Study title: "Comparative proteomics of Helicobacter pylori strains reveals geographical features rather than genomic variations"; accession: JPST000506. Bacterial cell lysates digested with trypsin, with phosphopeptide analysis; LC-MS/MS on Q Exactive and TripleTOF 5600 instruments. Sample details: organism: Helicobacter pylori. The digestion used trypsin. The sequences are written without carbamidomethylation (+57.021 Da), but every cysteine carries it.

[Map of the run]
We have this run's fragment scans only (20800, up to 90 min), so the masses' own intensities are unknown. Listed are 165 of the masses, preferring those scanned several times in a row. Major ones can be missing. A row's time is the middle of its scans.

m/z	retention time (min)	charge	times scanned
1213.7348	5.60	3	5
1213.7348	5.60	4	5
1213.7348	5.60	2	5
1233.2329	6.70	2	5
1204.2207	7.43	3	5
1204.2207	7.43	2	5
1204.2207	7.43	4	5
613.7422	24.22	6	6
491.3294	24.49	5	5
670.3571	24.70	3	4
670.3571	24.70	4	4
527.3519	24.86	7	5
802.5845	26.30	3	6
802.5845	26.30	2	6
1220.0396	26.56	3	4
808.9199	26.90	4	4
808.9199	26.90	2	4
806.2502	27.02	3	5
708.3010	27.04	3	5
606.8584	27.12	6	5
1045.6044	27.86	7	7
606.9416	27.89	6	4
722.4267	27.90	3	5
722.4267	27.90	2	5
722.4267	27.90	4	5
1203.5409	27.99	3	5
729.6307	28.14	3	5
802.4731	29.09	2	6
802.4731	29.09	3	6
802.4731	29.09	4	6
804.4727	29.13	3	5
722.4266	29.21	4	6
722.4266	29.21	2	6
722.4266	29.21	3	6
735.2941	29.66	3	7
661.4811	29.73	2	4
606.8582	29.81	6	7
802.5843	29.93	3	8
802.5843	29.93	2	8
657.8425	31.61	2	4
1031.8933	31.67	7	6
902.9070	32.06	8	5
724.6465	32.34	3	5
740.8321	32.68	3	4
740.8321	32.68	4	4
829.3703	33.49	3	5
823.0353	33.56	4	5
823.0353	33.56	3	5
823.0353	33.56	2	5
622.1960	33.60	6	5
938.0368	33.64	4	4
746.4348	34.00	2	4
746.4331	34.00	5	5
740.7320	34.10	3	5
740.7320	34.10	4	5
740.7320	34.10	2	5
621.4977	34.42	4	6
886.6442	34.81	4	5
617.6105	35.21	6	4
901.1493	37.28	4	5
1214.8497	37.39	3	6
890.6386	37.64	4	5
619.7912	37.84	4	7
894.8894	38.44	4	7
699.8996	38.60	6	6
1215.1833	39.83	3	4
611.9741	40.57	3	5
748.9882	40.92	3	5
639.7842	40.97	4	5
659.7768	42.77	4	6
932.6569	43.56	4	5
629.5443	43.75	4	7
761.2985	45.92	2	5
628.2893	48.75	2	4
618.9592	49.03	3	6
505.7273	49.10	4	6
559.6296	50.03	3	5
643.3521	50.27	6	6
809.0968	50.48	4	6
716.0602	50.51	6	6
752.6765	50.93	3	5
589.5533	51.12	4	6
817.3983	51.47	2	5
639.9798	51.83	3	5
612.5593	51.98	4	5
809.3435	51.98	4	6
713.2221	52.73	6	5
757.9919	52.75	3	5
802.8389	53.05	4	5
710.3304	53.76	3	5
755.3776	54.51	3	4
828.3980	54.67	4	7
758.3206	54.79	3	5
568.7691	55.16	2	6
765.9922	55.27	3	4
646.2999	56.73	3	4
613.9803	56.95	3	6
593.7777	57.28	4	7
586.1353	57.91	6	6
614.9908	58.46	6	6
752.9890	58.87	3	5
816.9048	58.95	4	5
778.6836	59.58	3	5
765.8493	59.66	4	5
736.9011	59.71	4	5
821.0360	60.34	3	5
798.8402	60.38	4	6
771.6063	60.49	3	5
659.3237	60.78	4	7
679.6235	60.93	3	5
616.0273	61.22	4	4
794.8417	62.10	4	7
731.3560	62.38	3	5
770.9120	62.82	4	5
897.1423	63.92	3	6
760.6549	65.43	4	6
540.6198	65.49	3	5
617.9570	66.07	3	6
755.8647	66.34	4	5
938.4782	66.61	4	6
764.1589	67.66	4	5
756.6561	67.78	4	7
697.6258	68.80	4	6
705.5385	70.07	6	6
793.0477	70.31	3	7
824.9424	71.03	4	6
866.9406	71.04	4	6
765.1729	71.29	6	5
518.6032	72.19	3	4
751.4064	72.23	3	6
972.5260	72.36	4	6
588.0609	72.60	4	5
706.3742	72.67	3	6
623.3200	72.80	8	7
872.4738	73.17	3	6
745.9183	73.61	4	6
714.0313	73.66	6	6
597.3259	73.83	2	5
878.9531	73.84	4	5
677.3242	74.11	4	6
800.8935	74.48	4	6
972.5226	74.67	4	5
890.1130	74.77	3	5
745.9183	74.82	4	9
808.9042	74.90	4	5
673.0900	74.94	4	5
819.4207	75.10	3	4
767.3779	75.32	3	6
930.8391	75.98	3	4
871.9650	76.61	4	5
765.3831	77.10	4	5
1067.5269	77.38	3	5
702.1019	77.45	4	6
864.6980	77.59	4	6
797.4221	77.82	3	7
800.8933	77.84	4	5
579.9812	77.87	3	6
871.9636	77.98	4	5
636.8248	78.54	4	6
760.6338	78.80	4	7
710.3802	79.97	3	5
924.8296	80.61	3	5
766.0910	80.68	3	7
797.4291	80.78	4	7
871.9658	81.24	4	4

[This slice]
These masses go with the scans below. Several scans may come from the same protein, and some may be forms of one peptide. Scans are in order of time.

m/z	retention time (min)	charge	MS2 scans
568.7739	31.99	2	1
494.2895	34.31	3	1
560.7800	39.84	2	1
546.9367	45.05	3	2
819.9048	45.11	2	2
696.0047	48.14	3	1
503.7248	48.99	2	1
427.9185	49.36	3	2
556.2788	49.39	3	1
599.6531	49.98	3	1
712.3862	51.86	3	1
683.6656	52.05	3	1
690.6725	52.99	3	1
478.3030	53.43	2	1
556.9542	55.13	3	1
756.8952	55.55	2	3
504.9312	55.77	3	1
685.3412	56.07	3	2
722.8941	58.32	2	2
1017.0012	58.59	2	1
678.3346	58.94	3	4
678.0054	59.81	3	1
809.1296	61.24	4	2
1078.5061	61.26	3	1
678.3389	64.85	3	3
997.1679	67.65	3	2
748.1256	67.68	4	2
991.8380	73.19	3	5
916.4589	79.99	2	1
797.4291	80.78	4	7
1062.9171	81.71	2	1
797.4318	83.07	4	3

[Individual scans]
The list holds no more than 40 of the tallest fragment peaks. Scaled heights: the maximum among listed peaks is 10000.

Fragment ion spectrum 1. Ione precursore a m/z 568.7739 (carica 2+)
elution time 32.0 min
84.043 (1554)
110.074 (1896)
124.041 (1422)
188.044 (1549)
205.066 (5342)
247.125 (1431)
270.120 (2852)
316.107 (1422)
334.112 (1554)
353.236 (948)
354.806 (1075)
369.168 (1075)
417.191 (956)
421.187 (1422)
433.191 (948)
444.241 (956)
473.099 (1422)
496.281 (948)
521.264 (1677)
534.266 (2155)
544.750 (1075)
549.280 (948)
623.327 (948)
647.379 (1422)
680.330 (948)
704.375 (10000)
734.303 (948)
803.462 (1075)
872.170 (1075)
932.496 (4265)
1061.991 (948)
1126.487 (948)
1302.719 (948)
Assignment: GM(ox)EVGLICNK (90%)
From: Hydantoinase/oxoprolinase family protein (HGK51_03390, A0ABD7CCN3)
Peak labels: 421.187 -> y3, 534.266 -> y4, 704.375 -> y6, 932.496 -> y8, 205.066 -> b2, 334.112 -> b3

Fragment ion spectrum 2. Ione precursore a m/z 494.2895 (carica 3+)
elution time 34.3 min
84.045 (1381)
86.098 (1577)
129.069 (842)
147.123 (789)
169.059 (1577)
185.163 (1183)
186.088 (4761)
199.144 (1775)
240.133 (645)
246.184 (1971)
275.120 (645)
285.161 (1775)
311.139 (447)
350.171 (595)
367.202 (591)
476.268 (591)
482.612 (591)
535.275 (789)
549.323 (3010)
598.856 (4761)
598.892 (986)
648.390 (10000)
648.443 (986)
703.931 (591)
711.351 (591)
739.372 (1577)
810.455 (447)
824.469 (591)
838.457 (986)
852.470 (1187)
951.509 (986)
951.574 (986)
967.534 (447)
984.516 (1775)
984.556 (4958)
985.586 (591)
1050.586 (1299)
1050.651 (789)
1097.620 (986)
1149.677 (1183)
Assignment: GQVVIPVRQEEVK (90%)
From: Hydantoinase/oxoprolinase family protein (HGK51_03390, A0ABD7CCN3)
Peak labels: 246.184 -> y2, 984.556 -> y8, 1097.620 -> y9, 549.323 -> y9++, 598.856 -> y10++, 648.390 -> y11++, 186.088 -> b2, 285.161 -> b3, 967.534 -> y8-NH3, 169.059 -> b2-NH3, 367.202 -> b4-NH3, 199.144 -> int VV, 739.372 -> int PVRQEE, 84.045 -> Imm-E-H2O, 86.098 -> Imm-L/I

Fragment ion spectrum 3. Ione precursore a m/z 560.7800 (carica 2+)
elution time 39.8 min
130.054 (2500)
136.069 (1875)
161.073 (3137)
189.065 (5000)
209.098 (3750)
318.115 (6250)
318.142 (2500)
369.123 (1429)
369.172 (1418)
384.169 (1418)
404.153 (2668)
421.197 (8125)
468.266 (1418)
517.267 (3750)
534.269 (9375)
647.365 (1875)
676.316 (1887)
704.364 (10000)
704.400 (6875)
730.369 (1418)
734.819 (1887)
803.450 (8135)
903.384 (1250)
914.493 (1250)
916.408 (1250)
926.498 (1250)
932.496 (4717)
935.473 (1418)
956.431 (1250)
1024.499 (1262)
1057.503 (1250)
Against scan 1, this peptide measures about 15.99 Da lighter. Recurring here: that scan's y3, y4, y6 and y8.
Assignment: GMEVGLICNK (99%)
From: Hydantoinase/oxoprolinase family protein (HGK51_03390, A0ABD7CCN3)
Peak labels: 421.197 -> y3, 534.269 -> y4, 647.365 -> y5, 704.364 -> y6, 803.450 -> y7, 932.496 -> y8, 318.115 -> b3, 404.153 -> y3-NH3, 914.493 -> y8-H2O, 956.431 -> b9-H2O, 161.073 -> a2

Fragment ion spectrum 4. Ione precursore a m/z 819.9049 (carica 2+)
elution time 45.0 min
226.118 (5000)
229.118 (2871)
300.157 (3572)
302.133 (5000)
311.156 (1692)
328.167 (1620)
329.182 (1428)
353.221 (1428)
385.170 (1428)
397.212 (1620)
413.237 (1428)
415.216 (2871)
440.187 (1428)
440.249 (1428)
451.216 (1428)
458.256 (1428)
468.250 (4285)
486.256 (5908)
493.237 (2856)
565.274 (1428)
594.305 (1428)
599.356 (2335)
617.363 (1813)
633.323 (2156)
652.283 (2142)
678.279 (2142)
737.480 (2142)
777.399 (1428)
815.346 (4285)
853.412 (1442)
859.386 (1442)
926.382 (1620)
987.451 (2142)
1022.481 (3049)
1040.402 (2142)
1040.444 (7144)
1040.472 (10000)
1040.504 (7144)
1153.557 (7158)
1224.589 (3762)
Assignment: SVDIAIPQYSSDESK (90%)
From: a variant or close relative of Hydantoinase/oxoprolinase family protein (HGK51_03390, A0ABD7CCN3)
Peak labels: 652.283 -> y6, 815.346 -> y7, 1040.444 -> y9, 1153.557 -> y10, 1224.589 -> y11, 302.133 -> b3, 415.216 -> b4, 486.256 -> b5, 926.382 -> y8-NH3, 397.212 -> b4-H2O, 468.250 -> b5-H2O, 300.157 -> int DIA, 678.279 -> int PQYSSD

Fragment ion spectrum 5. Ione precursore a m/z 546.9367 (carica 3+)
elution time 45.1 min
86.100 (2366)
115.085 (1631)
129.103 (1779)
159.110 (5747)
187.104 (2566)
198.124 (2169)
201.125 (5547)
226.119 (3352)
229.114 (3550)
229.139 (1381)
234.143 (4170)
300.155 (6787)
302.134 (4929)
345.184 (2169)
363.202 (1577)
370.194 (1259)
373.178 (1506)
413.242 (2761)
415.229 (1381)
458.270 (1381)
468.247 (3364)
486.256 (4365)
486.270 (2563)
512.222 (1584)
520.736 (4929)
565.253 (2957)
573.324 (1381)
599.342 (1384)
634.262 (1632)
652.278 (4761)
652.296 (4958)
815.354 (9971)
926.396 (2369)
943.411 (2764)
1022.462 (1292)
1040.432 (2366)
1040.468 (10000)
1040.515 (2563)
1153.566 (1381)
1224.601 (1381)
Same neutral mass as scan 4, in a different charge state and at about the same time. Recurring here: scan 4's b3, b5, y6, y7 and y9.
Assignment: SVDIAIPQYSSDESK (99%)
From: a variant or close relative of Hydantoinase/oxoprolinase family protein (HGK51_03390, A0ABD7CCN3)
Peak labels: 234.143 -> y2, 565.253 -> y5, 652.278 -> y6, 815.354 -> y7, 943.411 -> y8, 1040.468 -> y9, 520.736 -> y9++, 187.104 -> b2, 302.134 -> b3, 486.256 -> b5, 599.342 -> b6, 129.103 -> y1-H2O, 634.262 -> y6-H2O, 1022.462 -> y9-H2O, 512.222 -> y9-NH3++, 468.247 -> b5-H2O, 198.124 -> int PQ-CO, 226.119 -> int PQ, 300.155 -> int DIA, 413.242 -> int DIAI

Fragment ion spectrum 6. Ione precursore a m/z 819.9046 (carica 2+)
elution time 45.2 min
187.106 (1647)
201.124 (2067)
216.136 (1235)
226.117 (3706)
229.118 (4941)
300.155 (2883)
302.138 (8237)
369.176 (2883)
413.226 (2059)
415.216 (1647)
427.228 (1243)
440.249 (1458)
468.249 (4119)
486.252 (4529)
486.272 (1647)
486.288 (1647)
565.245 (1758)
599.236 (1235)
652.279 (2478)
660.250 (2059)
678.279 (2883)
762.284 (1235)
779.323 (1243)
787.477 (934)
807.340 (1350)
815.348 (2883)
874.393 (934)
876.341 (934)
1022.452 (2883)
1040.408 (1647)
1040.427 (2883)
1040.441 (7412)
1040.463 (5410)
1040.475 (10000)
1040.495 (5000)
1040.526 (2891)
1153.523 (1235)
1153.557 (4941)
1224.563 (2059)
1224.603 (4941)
Same precursor as scan 4 and at about the same time. Shared peaks include that scan's b3, b4, b5, y6, y7, y9 and y11.
Assignment: SVDIAIPQYSSDESK (99%)
From: a variant or close relative of Hydantoinase/oxoprolinase family protein (HGK51_03390, A0ABD7CCN3)
Peak labels: 565.245 -> y5, 652.279 -> y6, 815.348 -> y7, 1040.463 -> y9, 1153.523 -> y10, 1224.563 -> y11, 187.106 -> b2, 302.138 -> b3, 415.216 -> b4, 486.252 -> b5, 216.136 -> y2-H2O, 1022.452 -> y9-H2O, 468.249 -> b5-H2O, 300.155 -> int DIA

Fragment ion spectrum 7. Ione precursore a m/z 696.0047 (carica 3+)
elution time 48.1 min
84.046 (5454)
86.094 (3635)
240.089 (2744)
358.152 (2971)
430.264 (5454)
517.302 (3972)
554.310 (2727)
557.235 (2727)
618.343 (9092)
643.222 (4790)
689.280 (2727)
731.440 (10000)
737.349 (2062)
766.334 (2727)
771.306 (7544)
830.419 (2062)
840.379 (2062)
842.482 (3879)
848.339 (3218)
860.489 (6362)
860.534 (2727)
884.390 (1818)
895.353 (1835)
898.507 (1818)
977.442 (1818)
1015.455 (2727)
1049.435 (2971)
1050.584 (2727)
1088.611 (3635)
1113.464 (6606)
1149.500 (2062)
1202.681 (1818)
Assignment: M(ox)QYM(ox)GQLNDLEITSPVSK (90%)
From: Hydantoinase/oxoprolinase family protein (HGK51_03390, A0ABD7CCN3)
Peak labels: 430.264 -> y4, 517.302 -> y5, 618.343 -> y6, 731.440 -> y7, 860.489 -> y8, 643.222 -> b5, 1049.435 -> b9-CH4SO, 84.046 -> Imm-E-H2O, 86.094 -> Imm-L/I

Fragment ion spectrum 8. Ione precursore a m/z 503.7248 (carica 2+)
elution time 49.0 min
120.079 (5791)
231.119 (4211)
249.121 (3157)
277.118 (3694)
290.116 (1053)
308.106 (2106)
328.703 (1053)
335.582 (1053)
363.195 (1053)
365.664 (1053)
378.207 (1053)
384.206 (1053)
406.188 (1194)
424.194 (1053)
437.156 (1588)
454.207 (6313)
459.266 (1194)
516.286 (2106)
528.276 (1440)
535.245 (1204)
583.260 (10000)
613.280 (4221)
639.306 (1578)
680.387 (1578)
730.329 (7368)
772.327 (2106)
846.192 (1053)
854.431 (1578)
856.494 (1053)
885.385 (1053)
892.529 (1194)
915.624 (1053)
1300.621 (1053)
Assignment: EFFEFCK (65%)
From: Glutamine synthetase (glnA, P94845), if the peptide is right
Peak labels: 454.207 -> y3, 583.260 -> y4, 730.329 -> y5, 365.664 -> y5++, 277.118 -> b2, 424.194 -> b3, 290.116 -> y2-NH3, 249.121 -> a2, 308.106 -> int FC, 120.079 -> Imm-F

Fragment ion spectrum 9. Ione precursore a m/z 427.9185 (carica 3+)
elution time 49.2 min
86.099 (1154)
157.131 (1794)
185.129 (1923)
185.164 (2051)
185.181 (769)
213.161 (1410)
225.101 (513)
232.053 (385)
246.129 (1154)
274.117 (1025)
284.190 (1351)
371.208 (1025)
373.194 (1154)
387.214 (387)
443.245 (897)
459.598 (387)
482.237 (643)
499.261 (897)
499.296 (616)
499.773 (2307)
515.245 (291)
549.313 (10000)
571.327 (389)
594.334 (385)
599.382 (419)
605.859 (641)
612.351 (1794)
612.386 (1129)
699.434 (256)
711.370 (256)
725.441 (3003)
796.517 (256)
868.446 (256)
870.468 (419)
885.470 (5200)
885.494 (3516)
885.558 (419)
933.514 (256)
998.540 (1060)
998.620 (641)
Assignment: AIVICLLQSHK (99%)
From: Hydantoinase/oxoprolinase family protein (HGK51_03390, A0ABD7CCN3)
Peak labels: 371.208 -> y3, 499.261 -> y4, 612.351 -> y5, 725.441 -> y6, 885.470 -> y7, 443.245 -> y7++, 998.540 -> y8, 499.773 -> y8++, 549.313 -> y9++, 605.859 -> y10++, 185.129 -> b2, 482.237 -> y4-NH3, 594.334 -> y5-H2O, 868.446 -> y7-NH3, 157.131 -> a2, 185.164 -> int IV-CO, 213.161 -> int IV, 225.101 -> int SH, 373.194 -> int VIC, 86.099 -> Imm-L/I

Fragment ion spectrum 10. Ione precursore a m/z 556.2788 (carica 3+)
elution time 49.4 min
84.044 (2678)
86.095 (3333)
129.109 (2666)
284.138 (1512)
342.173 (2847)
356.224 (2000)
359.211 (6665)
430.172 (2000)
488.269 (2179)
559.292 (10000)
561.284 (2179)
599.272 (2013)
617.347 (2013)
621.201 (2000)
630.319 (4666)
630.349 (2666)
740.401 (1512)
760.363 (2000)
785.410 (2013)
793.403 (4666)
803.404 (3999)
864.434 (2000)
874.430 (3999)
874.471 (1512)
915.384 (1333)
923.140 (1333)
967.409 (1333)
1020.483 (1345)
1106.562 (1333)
Assignment: MNTTILEAYAAEPSR (90%)
From: Hydantoinase/oxoprolinase family protein (HGK51_03390, A0ABD7CCN3)
Peak labels: 359.211 -> y3, 559.292 -> y5, 630.319 -> y6, 793.403 -> y7, 864.434 -> y8, 1106.562 -> y10, 561.284 -> b5, 803.404 -> b7, 874.430 -> b8, 342.173 -> y3-NH3, 430.172 -> b4-H2O, 785.410 -> b7-H2O, 1020.483 -> b9-NH3, 356.224 -> int ILE, 84.044 -> Imm-E-H2O, 86.095 -> Imm-L/I

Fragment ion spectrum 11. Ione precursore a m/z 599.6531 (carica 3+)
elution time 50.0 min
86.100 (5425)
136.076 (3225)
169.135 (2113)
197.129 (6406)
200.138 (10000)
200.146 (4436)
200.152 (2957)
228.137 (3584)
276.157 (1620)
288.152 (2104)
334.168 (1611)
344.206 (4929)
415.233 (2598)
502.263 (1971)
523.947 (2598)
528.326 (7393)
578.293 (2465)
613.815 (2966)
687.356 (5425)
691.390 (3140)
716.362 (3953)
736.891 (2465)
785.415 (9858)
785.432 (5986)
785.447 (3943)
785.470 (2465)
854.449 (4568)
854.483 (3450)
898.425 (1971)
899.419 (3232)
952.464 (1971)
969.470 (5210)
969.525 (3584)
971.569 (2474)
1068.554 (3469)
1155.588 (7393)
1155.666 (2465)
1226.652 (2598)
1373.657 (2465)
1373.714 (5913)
Assignment: NIPVFASVDYYPQRK (99%)
From: Hydantoinase/oxoprolinase family protein (HGK51_03390, A0ABD7CCN3)
Peak labels: 528.326 -> y4, 691.390 -> y5, 854.449 -> y6, 969.470 -> y7, 1068.554 -> y8, 1155.588 -> y9, 578.293 -> y9++, 613.815 -> y10++, 1373.657 -> y11, 687.356 -> y11++, 736.891 -> y12++, 785.415 -> y13++, 523.947 -> y13+++, 228.137 -> b2, 952.464 -> y7-NH3, 200.138 -> a2, 169.135 -> int PV-CO, 197.129 -> int PV, 415.233 -> int PVFA, 86.100 -> Imm-L/I, 136.076 -> Imm-Y

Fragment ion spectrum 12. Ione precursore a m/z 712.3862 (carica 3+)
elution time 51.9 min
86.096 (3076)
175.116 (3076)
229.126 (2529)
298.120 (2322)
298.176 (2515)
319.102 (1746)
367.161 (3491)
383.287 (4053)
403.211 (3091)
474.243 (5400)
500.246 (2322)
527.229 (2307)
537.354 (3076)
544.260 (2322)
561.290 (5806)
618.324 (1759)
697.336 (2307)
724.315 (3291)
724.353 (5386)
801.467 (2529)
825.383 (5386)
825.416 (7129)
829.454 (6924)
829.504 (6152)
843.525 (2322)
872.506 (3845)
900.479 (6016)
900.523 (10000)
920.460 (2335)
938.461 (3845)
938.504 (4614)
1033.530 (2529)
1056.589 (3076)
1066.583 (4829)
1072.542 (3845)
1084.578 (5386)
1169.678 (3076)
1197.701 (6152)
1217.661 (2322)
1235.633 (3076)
Assignment: RLIPGYEAPSILTYSANNR (99%)
From: Glutamine synthetase (glnA, P94845)
Peak labels: 175.116 -> y1, 403.211 -> y3, 474.243 -> y4, 825.383 -> y7, 938.461 -> y8, 1235.633 -> y11, 618.324 -> y11++, 537.354 -> b5, 829.454 -> b7, 900.479 -> b8, 1084.578 -> b10, 920.460 -> y8-H2O, 1033.530 -> y9-H2O, 561.290 -> y10-NH3++, 1066.583 -> b10-H2O, 298.176 -> int PSI, 86.096 -> Imm-L/I

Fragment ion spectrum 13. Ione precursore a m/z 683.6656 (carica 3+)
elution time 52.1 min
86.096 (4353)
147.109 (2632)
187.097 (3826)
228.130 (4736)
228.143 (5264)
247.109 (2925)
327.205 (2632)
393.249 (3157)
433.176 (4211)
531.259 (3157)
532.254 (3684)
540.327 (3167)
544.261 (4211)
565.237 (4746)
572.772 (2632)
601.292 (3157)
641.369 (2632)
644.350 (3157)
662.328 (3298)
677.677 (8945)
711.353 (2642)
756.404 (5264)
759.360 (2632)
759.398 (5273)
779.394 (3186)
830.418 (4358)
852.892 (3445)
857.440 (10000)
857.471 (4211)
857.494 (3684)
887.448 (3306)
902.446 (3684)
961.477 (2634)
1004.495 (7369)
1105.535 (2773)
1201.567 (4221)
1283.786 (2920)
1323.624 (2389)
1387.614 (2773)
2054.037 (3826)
Assignment: VQVM(ox)GIDAGGTM(ox)TDTFFVK (99%)
From: Hydantoinase/oxoprolinase family protein (HGK51_03390, A0ABD7CCN3)
Peak labels: 393.249 -> y3, 540.327 -> y4, 641.369 -> y5, 756.404 -> y6, 857.440 -> y7, 1004.495 -> y8, 1105.535 -> y9, 228.130 -> b2, 327.205 -> b3, 531.259 -> b5, 644.350 -> b6, 759.360 -> b7, 830.418 -> b8, 887.448 -> b9, 544.261 -> y9-H2O++, 572.772 -> y10-H2O++, 1201.567 -> y11-H2O, 601.292 -> y11-H2O++, 1387.614 -> y13-H2O, 852.892 -> y16-H2O++, 433.176 -> int M(ox)GID, 86.096 -> Imm-L/I

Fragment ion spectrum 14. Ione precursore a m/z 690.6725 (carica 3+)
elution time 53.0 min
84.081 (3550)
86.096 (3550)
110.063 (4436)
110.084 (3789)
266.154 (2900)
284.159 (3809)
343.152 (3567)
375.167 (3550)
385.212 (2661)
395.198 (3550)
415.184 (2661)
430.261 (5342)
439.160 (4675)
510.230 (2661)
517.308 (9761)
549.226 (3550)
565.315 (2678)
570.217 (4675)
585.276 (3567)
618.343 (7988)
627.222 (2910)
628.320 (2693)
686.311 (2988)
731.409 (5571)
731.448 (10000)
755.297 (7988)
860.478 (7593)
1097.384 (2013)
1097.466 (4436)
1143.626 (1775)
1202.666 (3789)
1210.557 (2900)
Relative to scan 7, the neutral mass is about 16.00 Da lighter. Recurring here: that scan's y4, y5, y6 and y8. Moved by the same mass: scan 7's b5 to 627.222.
Assignment: M(ox)QYMGQLNDLEITSPVSK (85%); alternatively MQYM(ox)GQLNDLEITSPVSK (5%)
These differ only in where the modification sits.
From: Hydantoinase/oxoprolinase family protein (HGK51_03390, A0ABD7CCN3)
Peak labels under the best match: 430.261 -> y4, 517.308 -> y5, 618.343 -> y6, 860.478 -> y8, 439.160 -> b3, 627.222 -> b5, 755.297 -> b6, 375.167 -> b3-CH4SO, 284.159 -> int SPV, 84.081 -> Imm-K-NH3, 86.096 -> Imm-L/I

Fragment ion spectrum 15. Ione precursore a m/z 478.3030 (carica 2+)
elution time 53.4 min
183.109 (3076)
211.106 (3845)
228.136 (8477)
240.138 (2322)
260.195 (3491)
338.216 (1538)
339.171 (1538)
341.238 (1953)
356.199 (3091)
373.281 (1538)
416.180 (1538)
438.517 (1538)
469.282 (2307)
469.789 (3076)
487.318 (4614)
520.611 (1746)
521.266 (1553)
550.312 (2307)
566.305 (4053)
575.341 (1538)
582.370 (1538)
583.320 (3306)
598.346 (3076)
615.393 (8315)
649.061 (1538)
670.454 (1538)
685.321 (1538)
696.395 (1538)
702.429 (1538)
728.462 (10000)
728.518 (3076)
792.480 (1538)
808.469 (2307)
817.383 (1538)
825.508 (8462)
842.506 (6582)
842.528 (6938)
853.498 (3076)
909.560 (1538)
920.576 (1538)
Assignment: LNLQNLLK (99%)
From: a variant or close relative of Poly E-rich protein (HGK51_01640, A0ABD7CB17)
Peak labels: 260.195 -> y2, 373.281 -> y3, 487.318 -> y4, 615.393 -> y5, 728.462 -> y6, 842.506 -> y7, 228.136 -> b2, 469.282 -> b4, 583.320 -> b5, 696.395 -> b6, 598.346 -> y5-NH3, 211.106 -> b2-NH3, 469.789 -> precursor-NH3++

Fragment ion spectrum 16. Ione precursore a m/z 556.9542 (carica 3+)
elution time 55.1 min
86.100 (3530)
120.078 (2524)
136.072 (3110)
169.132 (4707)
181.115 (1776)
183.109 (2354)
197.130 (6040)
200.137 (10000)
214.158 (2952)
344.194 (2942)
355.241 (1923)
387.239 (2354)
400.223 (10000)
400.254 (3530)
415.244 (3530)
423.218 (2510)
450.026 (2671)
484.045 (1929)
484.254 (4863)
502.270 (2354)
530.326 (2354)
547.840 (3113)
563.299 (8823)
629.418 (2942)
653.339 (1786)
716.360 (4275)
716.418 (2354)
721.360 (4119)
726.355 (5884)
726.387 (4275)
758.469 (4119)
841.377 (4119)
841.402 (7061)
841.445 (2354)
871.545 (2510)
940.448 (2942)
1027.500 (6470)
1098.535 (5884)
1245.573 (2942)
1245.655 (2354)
Compared with scan 11, the neutral mass is about 128.10 Da lighter. Shifted by that mass: scan 11's y4 to 400.223 (y3 here), y5 to 563.299 (y4 here), y6 to 726.355 (y5 here), y7 to 841.377 (y6 here), y8 to 940.448 (y7 here).
Assignment: NIPVFASVDYYPQR (99%)
From: Hydantoinase/oxoprolinase family protein (HGK51_03390, A0ABD7CCN3)
Peak labels: 400.223 -> y3, 563.299 -> y4, 726.355 -> y5, 841.377 -> y6, 940.448 -> y7, 1027.500 -> y8, 1098.535 -> y9, 1245.573 -> y10, 721.360 -> y12++, 200.137 -> a2, 344.194 -> int PVF, 120.078 -> Imm-F

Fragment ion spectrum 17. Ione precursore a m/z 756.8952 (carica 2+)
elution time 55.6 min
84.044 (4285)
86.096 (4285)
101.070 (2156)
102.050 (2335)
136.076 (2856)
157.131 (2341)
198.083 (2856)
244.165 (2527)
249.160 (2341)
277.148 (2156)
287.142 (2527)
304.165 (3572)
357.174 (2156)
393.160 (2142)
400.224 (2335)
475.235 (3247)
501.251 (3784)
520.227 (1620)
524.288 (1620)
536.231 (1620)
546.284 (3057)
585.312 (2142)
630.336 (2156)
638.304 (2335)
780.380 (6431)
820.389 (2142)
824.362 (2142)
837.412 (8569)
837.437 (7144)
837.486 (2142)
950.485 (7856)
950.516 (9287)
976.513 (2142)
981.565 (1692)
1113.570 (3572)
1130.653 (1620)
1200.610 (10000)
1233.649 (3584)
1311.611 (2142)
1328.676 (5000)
Assignment: ALQSYLGYALEER (99%)
From: Hydantoinase/oxoprolinase family protein (HGK51_03390, A0ABD7CCN3)
Peak labels: 304.165 -> y2, 546.284 -> y4, 780.380 -> y6, 837.412 -> y7, 950.485 -> y8, 1113.570 -> y9, 1200.610 -> y10, 1328.676 -> y11, 400.224 -> b4, 287.142 -> y2-NH3, 820.389 -> y7-NH3, 1311.611 -> y11-NH3, 157.131 -> a2, 84.044 -> Imm-E-H2O, 86.096 -> Imm-L/I, 136.076 -> Imm-Y

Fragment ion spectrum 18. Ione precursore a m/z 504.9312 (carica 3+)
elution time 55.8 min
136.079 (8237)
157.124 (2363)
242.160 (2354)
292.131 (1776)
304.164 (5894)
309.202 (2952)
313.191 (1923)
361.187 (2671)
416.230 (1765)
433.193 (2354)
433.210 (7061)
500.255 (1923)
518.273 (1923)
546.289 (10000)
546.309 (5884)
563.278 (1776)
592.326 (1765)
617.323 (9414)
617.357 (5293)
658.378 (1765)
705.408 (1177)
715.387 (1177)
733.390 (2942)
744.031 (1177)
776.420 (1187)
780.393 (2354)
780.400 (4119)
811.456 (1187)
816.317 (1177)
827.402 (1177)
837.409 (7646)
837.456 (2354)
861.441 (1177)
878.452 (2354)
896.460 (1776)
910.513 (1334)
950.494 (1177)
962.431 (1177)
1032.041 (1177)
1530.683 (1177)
Same neutral mass as scan 17, in a different charge state and at about the same time. The peaks in common include scan 17's y2, y4, y6, y7 and y8.
Assignment: ALQSYLGYALEER (99%)
From: Hydantoinase/oxoprolinase family protein (HGK51_03390, A0ABD7CCN3)
Peak labels: 304.164 -> y2, 433.210 -> y3, 546.289 -> y4, 617.323 -> y5, 780.393 -> y6, 837.409 -> y7, 950.494 -> y8, 313.191 -> b3, 563.278 -> b5, 733.390 -> b7, 896.460 -> b8, 715.387 -> b7-H2O, 878.452 -> b8-H2O, 292.131 -> int GYA

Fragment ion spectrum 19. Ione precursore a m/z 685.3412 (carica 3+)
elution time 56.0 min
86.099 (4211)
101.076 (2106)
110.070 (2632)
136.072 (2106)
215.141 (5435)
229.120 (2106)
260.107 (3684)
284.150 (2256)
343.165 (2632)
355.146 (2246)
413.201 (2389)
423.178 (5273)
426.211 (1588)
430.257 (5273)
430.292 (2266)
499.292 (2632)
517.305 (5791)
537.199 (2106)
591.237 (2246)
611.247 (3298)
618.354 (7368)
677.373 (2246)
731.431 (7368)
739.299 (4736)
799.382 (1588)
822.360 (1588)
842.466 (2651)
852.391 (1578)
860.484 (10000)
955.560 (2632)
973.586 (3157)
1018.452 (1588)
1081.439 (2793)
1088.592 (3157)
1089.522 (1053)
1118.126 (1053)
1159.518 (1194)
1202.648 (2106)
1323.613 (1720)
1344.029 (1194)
Compared with scan 14, the neutral mass is about 15.99 Da lighter. The peaks in common include scan 14's y5, y6 and y8. Shifted by that mass: scan 14's b6 to 739.299.
Assignment: MQYMGQLNDLEITSPVSK (99%)
From: Hydantoinase/oxoprolinase family protein (HGK51_03390, A0ABD7CCN3)
Peak labels: 517.305 -> y5, 618.354 -> y6, 731.431 -> y7, 860.484 -> y8, 973.586 -> y9, 1088.592 -> y10, 1202.648 -> y11, 260.107 -> b2, 423.178 -> b3, 611.247 -> b5, 739.299 -> b6, 852.391 -> b7, 1081.439 -> b9, 1323.613 -> b11, 499.292 -> y5-H2O, 842.466 -> y8-H2O, 955.560 -> y9-H2O, 537.199 -> b4-NH3, 215.141 -> int IT, 229.120 -> int DL, 343.165 -> int LND, 86.099 -> Imm-L/I

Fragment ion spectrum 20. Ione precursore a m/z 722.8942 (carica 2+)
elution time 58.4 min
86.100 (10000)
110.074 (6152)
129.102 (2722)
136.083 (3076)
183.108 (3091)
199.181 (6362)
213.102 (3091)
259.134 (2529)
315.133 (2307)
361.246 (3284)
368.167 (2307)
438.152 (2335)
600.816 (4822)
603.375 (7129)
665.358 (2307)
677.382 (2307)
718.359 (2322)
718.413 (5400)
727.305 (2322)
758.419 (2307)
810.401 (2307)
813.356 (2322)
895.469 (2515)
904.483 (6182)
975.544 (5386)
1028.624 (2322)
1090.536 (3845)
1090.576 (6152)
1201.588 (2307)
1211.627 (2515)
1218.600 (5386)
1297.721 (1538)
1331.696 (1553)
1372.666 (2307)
Assignment: IIQDAWDELTLK (99%)
From: Hydantoinase/oxoprolinase family protein (HGK51_03390, A0ABD7CCN3)
Peak labels: 361.246 -> y3, 603.375 -> y5, 904.483 -> y7, 1090.536 -> y9, 1218.600 -> y10, 1331.696 -> y11, 129.102 -> y1-H2O, 1201.588 -> y10-NH3, 199.181 -> a2, 315.133 -> int QDA

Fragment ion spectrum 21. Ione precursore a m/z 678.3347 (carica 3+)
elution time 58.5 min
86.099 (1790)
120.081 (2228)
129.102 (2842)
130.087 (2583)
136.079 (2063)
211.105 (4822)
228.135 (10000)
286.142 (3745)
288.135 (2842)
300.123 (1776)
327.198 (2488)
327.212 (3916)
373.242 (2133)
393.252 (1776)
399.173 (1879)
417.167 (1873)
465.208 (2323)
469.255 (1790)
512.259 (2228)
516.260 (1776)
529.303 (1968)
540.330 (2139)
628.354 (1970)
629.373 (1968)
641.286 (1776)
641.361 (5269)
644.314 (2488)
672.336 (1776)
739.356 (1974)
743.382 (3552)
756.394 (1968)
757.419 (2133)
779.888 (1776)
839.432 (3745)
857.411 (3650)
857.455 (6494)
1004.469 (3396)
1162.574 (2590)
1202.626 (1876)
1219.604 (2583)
Compared with scan 13, the neutral mass is about 15.99 Da lighter. Shared peaks include that scan's b2, b3, y3, y5, y6 and y7. Moved by the same mass: that scan's b6 to 628.354, b7 to 743.382.
Assignment: VQVMGIDAGGTM(ox)TDTFFVK (98%)
From: Hydantoinase/oxoprolinase family protein (HGK51_03390, A0ABD7CCN3)
Peak labels: 393.252 -> y3, 641.361 -> y5, 756.394 -> y6, 857.455 -> y7, 1004.469 -> y8, 228.135 -> b2, 327.198 -> b3, 628.354 -> b6, 743.382 -> b7, 129.102 -> y1-H2O, 130.087 -> y1-NH3, 739.356 -> y6-NH3, 839.432 -> y7-H2O, 211.105 -> b2-NH3, 672.336 -> precursor-H2O+++, 286.142 -> int GID, 86.099 -> Imm-L/I, 120.081 -> Imm-F

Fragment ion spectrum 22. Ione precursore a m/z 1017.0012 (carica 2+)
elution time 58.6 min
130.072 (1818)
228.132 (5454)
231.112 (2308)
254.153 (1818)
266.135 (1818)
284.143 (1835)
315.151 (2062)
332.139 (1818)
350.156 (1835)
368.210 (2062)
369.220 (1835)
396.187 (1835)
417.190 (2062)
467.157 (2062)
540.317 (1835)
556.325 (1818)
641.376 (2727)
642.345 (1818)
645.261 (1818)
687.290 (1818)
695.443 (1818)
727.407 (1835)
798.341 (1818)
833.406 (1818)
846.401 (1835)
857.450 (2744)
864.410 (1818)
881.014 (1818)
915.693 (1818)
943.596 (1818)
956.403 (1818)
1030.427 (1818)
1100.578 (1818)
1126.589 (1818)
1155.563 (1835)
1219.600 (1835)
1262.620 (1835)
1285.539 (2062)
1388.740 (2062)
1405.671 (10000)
Assignment: VQVM(ox)GIDAGGTMTDTFFVK (35%); alternatively VQVMGIDAGGTM(ox)TDTFFVK (25%)
These differ only in where the modification sits.
From: Hydantoinase/oxoprolinase family protein (HGK51_03390, A0ABD7CCN3), if the peptide is right
Peak labels under the best match: 540.317 -> y4, 641.376 -> y5, 857.450 -> y7, 228.132 -> b2

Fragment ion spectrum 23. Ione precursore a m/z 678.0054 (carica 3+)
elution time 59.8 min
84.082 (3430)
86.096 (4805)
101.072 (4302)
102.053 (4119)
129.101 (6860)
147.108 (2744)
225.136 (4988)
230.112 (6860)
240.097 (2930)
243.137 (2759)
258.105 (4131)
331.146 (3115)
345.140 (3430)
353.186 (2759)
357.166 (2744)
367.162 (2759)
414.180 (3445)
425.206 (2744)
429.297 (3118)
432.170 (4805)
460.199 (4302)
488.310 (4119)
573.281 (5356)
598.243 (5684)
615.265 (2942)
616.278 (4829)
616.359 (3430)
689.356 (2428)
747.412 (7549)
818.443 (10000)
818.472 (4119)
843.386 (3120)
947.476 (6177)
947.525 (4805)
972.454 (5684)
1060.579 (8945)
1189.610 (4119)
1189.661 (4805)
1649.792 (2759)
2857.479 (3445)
Assignment: TQDSPSVQELEAMQELVK (99%)
From: Poly E-rich protein (HGK51_01640, A0ABD7CB17)
Peak labels: 488.310 -> y4, 616.359 -> y5, 747.412 -> y6, 818.443 -> y7, 947.476 -> y8, 1060.579 -> y9, 1189.610 -> y10, 230.112 -> b2, 345.140 -> b3, 432.170 -> b4, 843.386 -> b8, 129.101 -> y1-H2O, 598.243 -> b6-H2O, 86.096 -> Imm-L/I, 101.072 -> Imm-Q

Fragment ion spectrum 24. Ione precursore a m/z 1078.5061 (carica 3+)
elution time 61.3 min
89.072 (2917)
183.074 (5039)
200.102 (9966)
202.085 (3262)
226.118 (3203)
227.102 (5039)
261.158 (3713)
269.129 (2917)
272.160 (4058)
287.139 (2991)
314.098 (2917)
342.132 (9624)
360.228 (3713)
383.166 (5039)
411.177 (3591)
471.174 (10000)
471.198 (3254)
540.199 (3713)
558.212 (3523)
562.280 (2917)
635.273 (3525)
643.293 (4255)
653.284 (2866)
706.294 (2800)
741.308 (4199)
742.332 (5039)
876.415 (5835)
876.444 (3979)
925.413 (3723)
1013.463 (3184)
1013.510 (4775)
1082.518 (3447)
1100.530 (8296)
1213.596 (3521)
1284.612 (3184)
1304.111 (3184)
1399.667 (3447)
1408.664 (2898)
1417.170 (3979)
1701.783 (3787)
Assignment: AQSNPEDESLAIYNSSQDALSHWKSDVNK (90%)
From: Hydantoinase/oxoprolinase family protein (HGK51_03390, A0ABD7CCN3)
Peak labels: 261.158 -> y2, 360.228 -> y3, 562.280 -> y5, 876.444 -> y7, 1013.510 -> y8, 1100.530 -> y9, 1304.111 -> y23++, 1417.170 -> y25++, 200.102 -> b2, 287.139 -> b3, 1082.518 -> y9-H2O, 1408.664 -> y25-NH3++, 183.074 -> b2-NH3, 269.129 -> b3-H2O, 383.166 -> b4-H2O, 272.160 -> int SLA, 411.177 -> int SHW

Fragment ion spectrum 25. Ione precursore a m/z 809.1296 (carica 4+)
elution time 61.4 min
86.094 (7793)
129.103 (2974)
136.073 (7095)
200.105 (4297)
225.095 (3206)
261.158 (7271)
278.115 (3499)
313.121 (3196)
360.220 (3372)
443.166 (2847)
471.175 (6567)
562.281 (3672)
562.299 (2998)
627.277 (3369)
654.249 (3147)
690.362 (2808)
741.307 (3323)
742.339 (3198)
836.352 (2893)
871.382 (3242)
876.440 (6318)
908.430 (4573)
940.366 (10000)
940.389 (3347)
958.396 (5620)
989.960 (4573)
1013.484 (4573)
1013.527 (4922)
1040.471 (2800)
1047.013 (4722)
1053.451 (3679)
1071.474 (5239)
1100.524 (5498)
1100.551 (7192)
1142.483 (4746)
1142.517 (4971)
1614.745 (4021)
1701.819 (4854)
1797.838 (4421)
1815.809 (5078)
The same neutral mass as scan 24, in a different charge state and at about the same time. Shared peaks include that scan's b2, y2, y3, y5, y8 and y9.
Assignment: AQSNPEDESLAIYNSSQDALSHWKSDVNK (90%)
From: Hydantoinase/oxoprolinase family protein (HGK51_03390, A0ABD7CCN3)
Peak labels: 261.158 -> y2, 360.220 -> y3, 562.281 -> y5, 1013.527 -> y8, 1100.551 -> y9, 1701.819 -> y15, 908.430 -> y16++, 989.960 -> y17++, 200.105 -> b2, 627.277 -> b6, 1071.474 -> b10, 1142.483 -> b11, 129.103 -> y1-H2O, 1797.838 -> y16-H2O, 940.366 -> b9-H2O, 1053.451 -> b10-H2O, 278.115 -> int YN, 471.175 -> int PEDE, 86.094 -> Imm-L/I, 136.073 -> Imm-Y

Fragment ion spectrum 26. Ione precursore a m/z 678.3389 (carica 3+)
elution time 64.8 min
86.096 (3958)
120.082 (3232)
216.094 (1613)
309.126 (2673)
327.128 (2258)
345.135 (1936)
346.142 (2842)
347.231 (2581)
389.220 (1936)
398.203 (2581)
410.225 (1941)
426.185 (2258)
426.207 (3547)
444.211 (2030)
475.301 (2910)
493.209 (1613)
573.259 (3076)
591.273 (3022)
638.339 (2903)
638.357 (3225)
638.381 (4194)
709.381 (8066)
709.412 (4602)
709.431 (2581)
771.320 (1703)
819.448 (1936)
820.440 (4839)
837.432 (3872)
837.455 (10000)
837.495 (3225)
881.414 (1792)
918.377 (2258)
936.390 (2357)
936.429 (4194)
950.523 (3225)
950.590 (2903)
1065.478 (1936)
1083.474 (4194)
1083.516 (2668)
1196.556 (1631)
Assignment: ESQVFSEEFIQAYQSLK (99%)
From: Glutamine synthetase (glnA, P94845)
Peak labels: 347.231 -> y3, 638.357 -> y5, 709.381 -> y6, 837.455 -> y7, 950.523 -> y8, 345.135 -> b3, 444.211 -> b4, 591.273 -> b5, 936.390 -> b8, 1083.474 -> b9, 1196.556 -> b10, 819.448 -> y7-H2O, 820.440 -> y7-NH3, 410.225 -> y7-H2O++, 327.128 -> b3-H2O, 426.207 -> b4-H2O, 573.259 -> b5-H2O, 918.377 -> b8-H2O, 1065.478 -> b9-H2O, 389.220 -> int FIQ, 86.096 -> Imm-L/I, 120.082 -> Imm-F

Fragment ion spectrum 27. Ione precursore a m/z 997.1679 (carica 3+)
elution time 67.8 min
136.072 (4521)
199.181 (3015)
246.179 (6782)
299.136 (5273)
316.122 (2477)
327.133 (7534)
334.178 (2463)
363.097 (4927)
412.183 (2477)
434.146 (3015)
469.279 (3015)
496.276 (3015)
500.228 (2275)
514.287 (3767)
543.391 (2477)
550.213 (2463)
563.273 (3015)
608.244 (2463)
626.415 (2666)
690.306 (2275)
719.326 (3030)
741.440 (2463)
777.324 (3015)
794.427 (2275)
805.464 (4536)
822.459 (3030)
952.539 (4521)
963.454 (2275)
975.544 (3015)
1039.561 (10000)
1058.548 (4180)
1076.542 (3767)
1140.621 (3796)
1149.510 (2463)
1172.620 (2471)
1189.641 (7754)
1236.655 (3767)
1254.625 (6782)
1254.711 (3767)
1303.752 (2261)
Assignment: LLGETLGYDNIACSDIGGTSFDM(ox)ALIVK (90%)
From: Hydantoinase/oxoprolinase family protein (HGK51_03390, A0ABD7CCN3)
Peak labels: 246.179 -> y2, 543.391 -> y5, 805.464 -> y7, 952.539 -> y8, 1039.561 -> y9, 1140.621 -> y10, 1254.625 -> y12, 514.287 -> b5, 1076.542 -> b10, 1189.641 -> b11, 1236.655 -> y12-H2O, 496.276 -> b5-H2O, 199.181 -> a2, 334.178 -> int LGY, 363.097 -> int CSD

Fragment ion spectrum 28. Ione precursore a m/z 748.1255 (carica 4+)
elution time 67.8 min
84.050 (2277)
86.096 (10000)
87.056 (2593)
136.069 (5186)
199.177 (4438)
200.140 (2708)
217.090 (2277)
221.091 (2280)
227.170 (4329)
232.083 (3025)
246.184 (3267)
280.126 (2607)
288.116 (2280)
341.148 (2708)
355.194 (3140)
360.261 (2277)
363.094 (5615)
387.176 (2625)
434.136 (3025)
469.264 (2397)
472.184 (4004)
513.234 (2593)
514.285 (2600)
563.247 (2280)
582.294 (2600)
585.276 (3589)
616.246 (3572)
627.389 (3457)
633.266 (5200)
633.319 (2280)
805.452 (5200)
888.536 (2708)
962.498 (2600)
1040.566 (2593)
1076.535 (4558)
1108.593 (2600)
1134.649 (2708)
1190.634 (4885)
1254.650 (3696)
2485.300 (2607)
Same neutral mass as scan 27, in a different charge state and at about the same time. Recurring here: that scan's b5, b10, y2, y7 and y12.
Assignment: LLGETLGYDNIACSDIGGTSFDM(ox)ALIVK (60%)
From: Hydantoinase/oxoprolinase family protein (HGK51_03390, A0ABD7CCN3), if the peptide is right
Peak labels: 246.184 -> y2, 805.452 -> y7, 1254.650 -> y12, 514.285 -> b5, 627.389 -> b6, 962.498 -> b9, 1076.535 -> b10, 199.177 -> a2, 434.136 -> int ACSD, 86.096 -> Imm-L/I, 87.056 -> Imm-N

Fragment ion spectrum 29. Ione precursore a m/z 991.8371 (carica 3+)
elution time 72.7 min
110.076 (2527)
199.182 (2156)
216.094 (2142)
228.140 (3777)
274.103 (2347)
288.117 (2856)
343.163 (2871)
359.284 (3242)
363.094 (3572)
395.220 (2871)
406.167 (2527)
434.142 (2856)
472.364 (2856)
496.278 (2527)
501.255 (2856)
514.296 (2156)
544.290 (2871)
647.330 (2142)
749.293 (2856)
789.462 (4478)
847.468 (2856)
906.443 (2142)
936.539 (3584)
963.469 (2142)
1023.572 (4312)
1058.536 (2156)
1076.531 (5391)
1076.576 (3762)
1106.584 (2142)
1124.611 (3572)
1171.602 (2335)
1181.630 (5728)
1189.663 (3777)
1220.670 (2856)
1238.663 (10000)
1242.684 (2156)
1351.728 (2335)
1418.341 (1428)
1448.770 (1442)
Compared with scan 27, this peptide measures about 15.99 Da lighter. Shared peaks include that scan's b5 and b10. Shifted by that mass: that scan's y7 to 789.462, y8 to 936.539, y9 to 1023.572, y10 to 1124.611.
Assignment: LLGETLGYDNIACSDIGGTSFDMALIVK (90%)
From: Hydantoinase/oxoprolinase family protein (HGK51_03390, A0ABD7CCN3)
Peak labels: 472.364 -> y4, 789.462 -> y7, 936.539 -> y8, 1023.572 -> y9, 1124.611 -> y10, 1181.630 -> y11, 1238.663 -> y12, 1351.728 -> y13, 514.296 -> b5, 847.468 -> b8, 1076.531 -> b10, 1106.584 -> y10-H2O, 1220.670 -> y12-H2O, 1448.770 -> y14-H2O, 496.278 -> b5-H2O, 1058.536 -> b10-H2O, 1171.602 -> b11-H2O, 199.182 -> a2, 343.163 -> int DNI, 434.142 -> int ACSD

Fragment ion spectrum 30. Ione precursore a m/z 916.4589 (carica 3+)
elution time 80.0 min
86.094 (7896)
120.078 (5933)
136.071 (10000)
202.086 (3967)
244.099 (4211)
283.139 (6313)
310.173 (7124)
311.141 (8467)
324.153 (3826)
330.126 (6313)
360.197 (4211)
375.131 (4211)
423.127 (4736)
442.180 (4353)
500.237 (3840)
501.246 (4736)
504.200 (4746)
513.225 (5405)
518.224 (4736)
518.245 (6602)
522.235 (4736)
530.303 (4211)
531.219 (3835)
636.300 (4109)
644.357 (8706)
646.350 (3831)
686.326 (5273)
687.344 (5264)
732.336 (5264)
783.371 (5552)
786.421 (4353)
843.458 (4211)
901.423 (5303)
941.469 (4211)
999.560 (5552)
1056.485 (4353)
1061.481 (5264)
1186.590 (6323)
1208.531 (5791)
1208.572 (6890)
Assignment: YFIDPFSADVSVVVFCDVYDVYK (90%)
From: Glutamine synthetase (glnA, P94845)
Peak labels: 310.173 -> y2, 687.344 -> y5, 901.423 -> y7, 1061.481 -> y8, 1208.531 -> y9, 311.141 -> b2, 636.300 -> b5, 783.371 -> b6, 1056.485 -> b9, 522.235 -> y8-H2O++, 283.139 -> a2, 375.131 -> int CDV, 518.224 -> int PFSAD, 86.094 -> Imm-L/I, 120.078 -> Imm-F

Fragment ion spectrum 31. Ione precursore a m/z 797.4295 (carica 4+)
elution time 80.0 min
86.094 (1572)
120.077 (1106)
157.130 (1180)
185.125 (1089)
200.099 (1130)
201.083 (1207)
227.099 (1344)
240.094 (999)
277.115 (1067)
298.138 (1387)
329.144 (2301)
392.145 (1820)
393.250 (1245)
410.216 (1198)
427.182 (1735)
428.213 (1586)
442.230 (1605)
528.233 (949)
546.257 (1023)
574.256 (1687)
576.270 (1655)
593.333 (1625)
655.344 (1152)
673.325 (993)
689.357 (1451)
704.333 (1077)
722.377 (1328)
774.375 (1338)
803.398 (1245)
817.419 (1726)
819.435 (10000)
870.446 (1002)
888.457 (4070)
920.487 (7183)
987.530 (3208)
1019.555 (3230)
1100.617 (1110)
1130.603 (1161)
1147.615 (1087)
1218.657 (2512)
Assignment: ALFEDIQAVIAEQLNVDVAQVTPEAEFVK (85%); alternatively ALFEDIQAVIAEQLNVDAVQVTPEAEFVK (15%)
The evidence is split between these peptides.
From: a variant or close relative of Acyl carrier protein (acpP, Q9ZLS1)
Peak labels under the best match: 393.250 -> y3, 593.333 -> y5, 722.377 -> y6, 819.435 -> y7, 410.216 -> y7++, 920.487 -> y8, 1019.555 -> y9, 1147.615 -> y10, 1218.657 -> y11, 185.125 -> b2, 576.270 -> b5, 689.357 -> b6, 817.419 -> b7, 888.457 -> b8, 987.530 -> b9, 1100.617 -> b10, 1130.603 -> y10-NH3, 870.446 -> b8-H2O, 574.256 -> int PEAEF, 673.325 -> int PEAEFV, 86.094 -> Imm-L/I

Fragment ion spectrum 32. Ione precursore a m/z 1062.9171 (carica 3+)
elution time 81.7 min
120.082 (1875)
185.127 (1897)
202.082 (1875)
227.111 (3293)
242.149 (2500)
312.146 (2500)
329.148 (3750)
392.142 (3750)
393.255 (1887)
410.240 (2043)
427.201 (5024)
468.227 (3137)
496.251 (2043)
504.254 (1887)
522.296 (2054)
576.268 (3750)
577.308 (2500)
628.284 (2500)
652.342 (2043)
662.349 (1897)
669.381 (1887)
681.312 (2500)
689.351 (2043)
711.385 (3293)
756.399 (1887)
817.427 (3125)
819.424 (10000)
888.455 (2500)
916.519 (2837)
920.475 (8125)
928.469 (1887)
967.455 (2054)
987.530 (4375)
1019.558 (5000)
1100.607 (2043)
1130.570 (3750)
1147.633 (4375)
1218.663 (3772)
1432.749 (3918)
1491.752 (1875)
Same neutral mass as scan 31, at another charge, but 2 min later. The peaks in common include that scan's b8, b9, b10, y3, y7, y8, y9 and y11.
Assignment: ALFEDIQAVIAEQLNVDVAQVTPEAEFVK (90%)
From: a variant or close relative of Acyl carrier protein (acpP, Q9ZLS1)
Peak labels: 393.255 -> y3, 522.296 -> y4, 819.424 -> y7, 920.475 -> y8, 1019.558 -> y9, 1218.663 -> y11, 1432.749 -> y13, 185.127 -> b2, 576.268 -> b5, 689.351 -> b6, 817.427 -> b7, 888.455 -> b8, 987.530 -> b9, 1100.607 -> b10, 1130.570 -> y10-NH3, 329.148 -> int AEQ, 120.082 -> Imm-F

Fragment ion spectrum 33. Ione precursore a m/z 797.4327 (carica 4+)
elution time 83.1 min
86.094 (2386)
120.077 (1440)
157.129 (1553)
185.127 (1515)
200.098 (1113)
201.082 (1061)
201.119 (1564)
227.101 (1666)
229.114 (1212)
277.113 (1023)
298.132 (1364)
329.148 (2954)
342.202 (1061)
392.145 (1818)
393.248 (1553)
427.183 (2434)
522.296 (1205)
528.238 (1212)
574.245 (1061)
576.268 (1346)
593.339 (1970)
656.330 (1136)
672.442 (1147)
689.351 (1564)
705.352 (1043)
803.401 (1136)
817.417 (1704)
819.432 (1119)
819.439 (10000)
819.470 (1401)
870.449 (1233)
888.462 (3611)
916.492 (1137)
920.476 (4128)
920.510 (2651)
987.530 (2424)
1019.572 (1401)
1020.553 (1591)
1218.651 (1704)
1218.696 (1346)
Same precursor as scan 31, but 3 min later. Recurring here: scan 31's b7, b8, b9, y3, y5, y7, y8 and y11.
Assignment: ALFEDIQAVIAEQLNVDVAQVTPEAEFVK (85%); alternatively ALFEDIQAVIAEQLNVDAVQVTPEAEFVK (5%)
The evidence is split between these peptides.
From: a variant or close relative of Acyl carrier protein (acpP, Q9ZLS1)
Peak labels under the best match: 393.248 -> y3, 522.296 -> y4, 593.339 -> y5, 819.432 -> y7, 920.476 -> y8, 1218.651 -> y11, 185.127 -> b2, 576.268 -> b5, 689.351 -> b6, 817.417 -> b7, 888.462 -> b8, 987.530 -> b9, 705.352 -> y6-NH3, 870.449 -> b8-H2O, 329.148 -> int AEQ, 427.183 -> int PEAE, 86.094 -> Imm-L/I

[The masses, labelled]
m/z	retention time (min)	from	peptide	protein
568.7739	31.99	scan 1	GM(ox)EVGLICNK	Hydantoinase/oxoprolinase family protein (A0ABD7CCN3)
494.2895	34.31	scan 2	GQVVIPVRQEEVK	Hydantoinase/oxoprolinase family protein (A0ABD7CCN3)
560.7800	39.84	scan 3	GMEVGLICNK	Hydantoinase/oxoprolinase family protein (A0ABD7CCN3)
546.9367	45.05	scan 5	SVDIAIPQYSSDESK	a variant or close relative of Hydantoinase/oxoprolinase family protein (A0ABD7CCN3)
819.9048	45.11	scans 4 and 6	SVDIAIPQYSSDESK	a variant or close relative of Hydantoinase/oxoprolinase family protein (A0ABD7CCN3)
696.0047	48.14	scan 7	M(ox)QYM(ox)GQLNDLEITSPVSK	Hydantoinase/oxoprolinase family protein (A0ABD7CCN3)
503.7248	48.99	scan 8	EFFEFCK (uncertain)	glnA, if the peptide is right
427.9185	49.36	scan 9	AIVICLLQSHK	Hydantoinase/oxoprolinase family protein (A0ABD7CCN3)
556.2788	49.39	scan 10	MNTTILEAYAAEPSR	Hydantoinase/oxoprolinase family protein (A0ABD7CCN3)
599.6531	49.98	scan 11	NIPVFASVDYYPQRK	Hydantoinase/oxoprolinase family protein (A0ABD7CCN3)
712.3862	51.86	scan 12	RLIPGYEAPSILTYSANNR	glnA
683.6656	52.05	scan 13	VQVM(ox)GIDAGGTM(ox)TDTFFVK	Hydantoinase/oxoprolinase family protein (A0ABD7CCN3)
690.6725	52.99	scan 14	M(ox)QYMGQLNDLEITSPVSK (site uncertain)	Hydantoinase/oxoprolinase family protein (A0ABD7CCN3)
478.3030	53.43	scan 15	LNLQNLLK	a variant or close relative of Poly E-rich protein (A0ABD7CB17)
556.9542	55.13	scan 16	NIPVFASVDYYPQR	Hydantoinase/oxoprolinase family protein (A0ABD7CCN3)
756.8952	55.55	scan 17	ALQSYLGYALEER	Hydantoinase/oxoprolinase family protein (A0ABD7CCN3)
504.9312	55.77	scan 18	ALQSYLGYALEER	Hydantoinase/oxoprolinase family protein (A0ABD7CCN3)
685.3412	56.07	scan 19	MQYMGQLNDLEITSPVSK	Hydantoinase/oxoprolinase family protein (A0ABD7CCN3)
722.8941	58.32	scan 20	IIQDAWDELTLK	Hydantoinase/oxoprolinase family protein (A0ABD7CCN3)
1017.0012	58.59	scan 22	VQVM(ox)GIDAGGTMTDTFFVK (only a guess)	Hydantoinase/oxoprolinase family protein (A0ABD7CCN3), if the peptide is right
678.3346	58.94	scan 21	VQVMGIDAGGTM(ox)TDTFFVK	Hydantoinase/oxoprolinase family protein (A0ABD7CCN3)
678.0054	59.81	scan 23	TQDSPSVQELEAMQELVK	Poly E-rich protein (A0ABD7CB17)
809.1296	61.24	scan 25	AQSNPEDESLAIYNSSQDALSHWKSDVNK	Hydantoinase/oxoprolinase family protein (A0ABD7CCN3)
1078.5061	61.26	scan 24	AQSNPEDESLAIYNSSQDALSHWKSDVNK	Hydantoinase/oxoprolinase family protein (A0ABD7CCN3)
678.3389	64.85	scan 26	ESQVFSEEFIQAYQSLK	glnA
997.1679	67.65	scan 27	LLGETLGYDNIACSDIGGTSFDM(ox)ALIVK	Hydantoinase/oxoprolinase family protein (A0ABD7CCN3)
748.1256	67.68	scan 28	LLGETLGYDNIACSDIGGTSFDM(ox)ALIVK (uncertain)	Hydantoinase/oxoprolinase family protein (A0ABD7CCN3), if the peptide is right
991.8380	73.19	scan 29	LLGETLGYDNIACSDIGGTSFDMALIVK	Hydantoinase/oxoprolinase family protein (A0ABD7CCN3)
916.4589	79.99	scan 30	YFIDPFSADVSVVVFCDVYDVYK	glnA
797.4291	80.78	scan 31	ALFEDIQAVIAEQLNVDVAQVTPEAEFVK	a variant or close relative of acpP
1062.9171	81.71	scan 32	ALFEDIQAVIAEQLNVDVAQVTPEAEFVK	a variant or close relative of acpP
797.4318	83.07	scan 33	ALFEDIQAVIAEQLNVDVAQVTPEAEFVK	a variant or close relative of acpP

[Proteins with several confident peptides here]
- Scans 1, 2, 3, 4, 5, 6, 7, 9, 10, 11, 13, 14, 16, 17, 18, 19, 20, 21, 24, 25, 27 and 29: 13 peptides of Hydantoinase/oxoprolinase family protein (HGK51_03390, A0ABD7CCN3) or of its close relatives. Scans 22 and 28 may belong here too.
- Scans 12, 26 and 30: 3 peptides of Glutamine synthetase (glnA, P94845). These scans cover residues 84-106, 331-349 and 442-458 of its 481 residues. Scan 8 may belong here too.
- Scans 15 and 23: 2 peptides of Poly E-rich protein (HGK51_01640, A0ABD7CB17) or of its close relatives.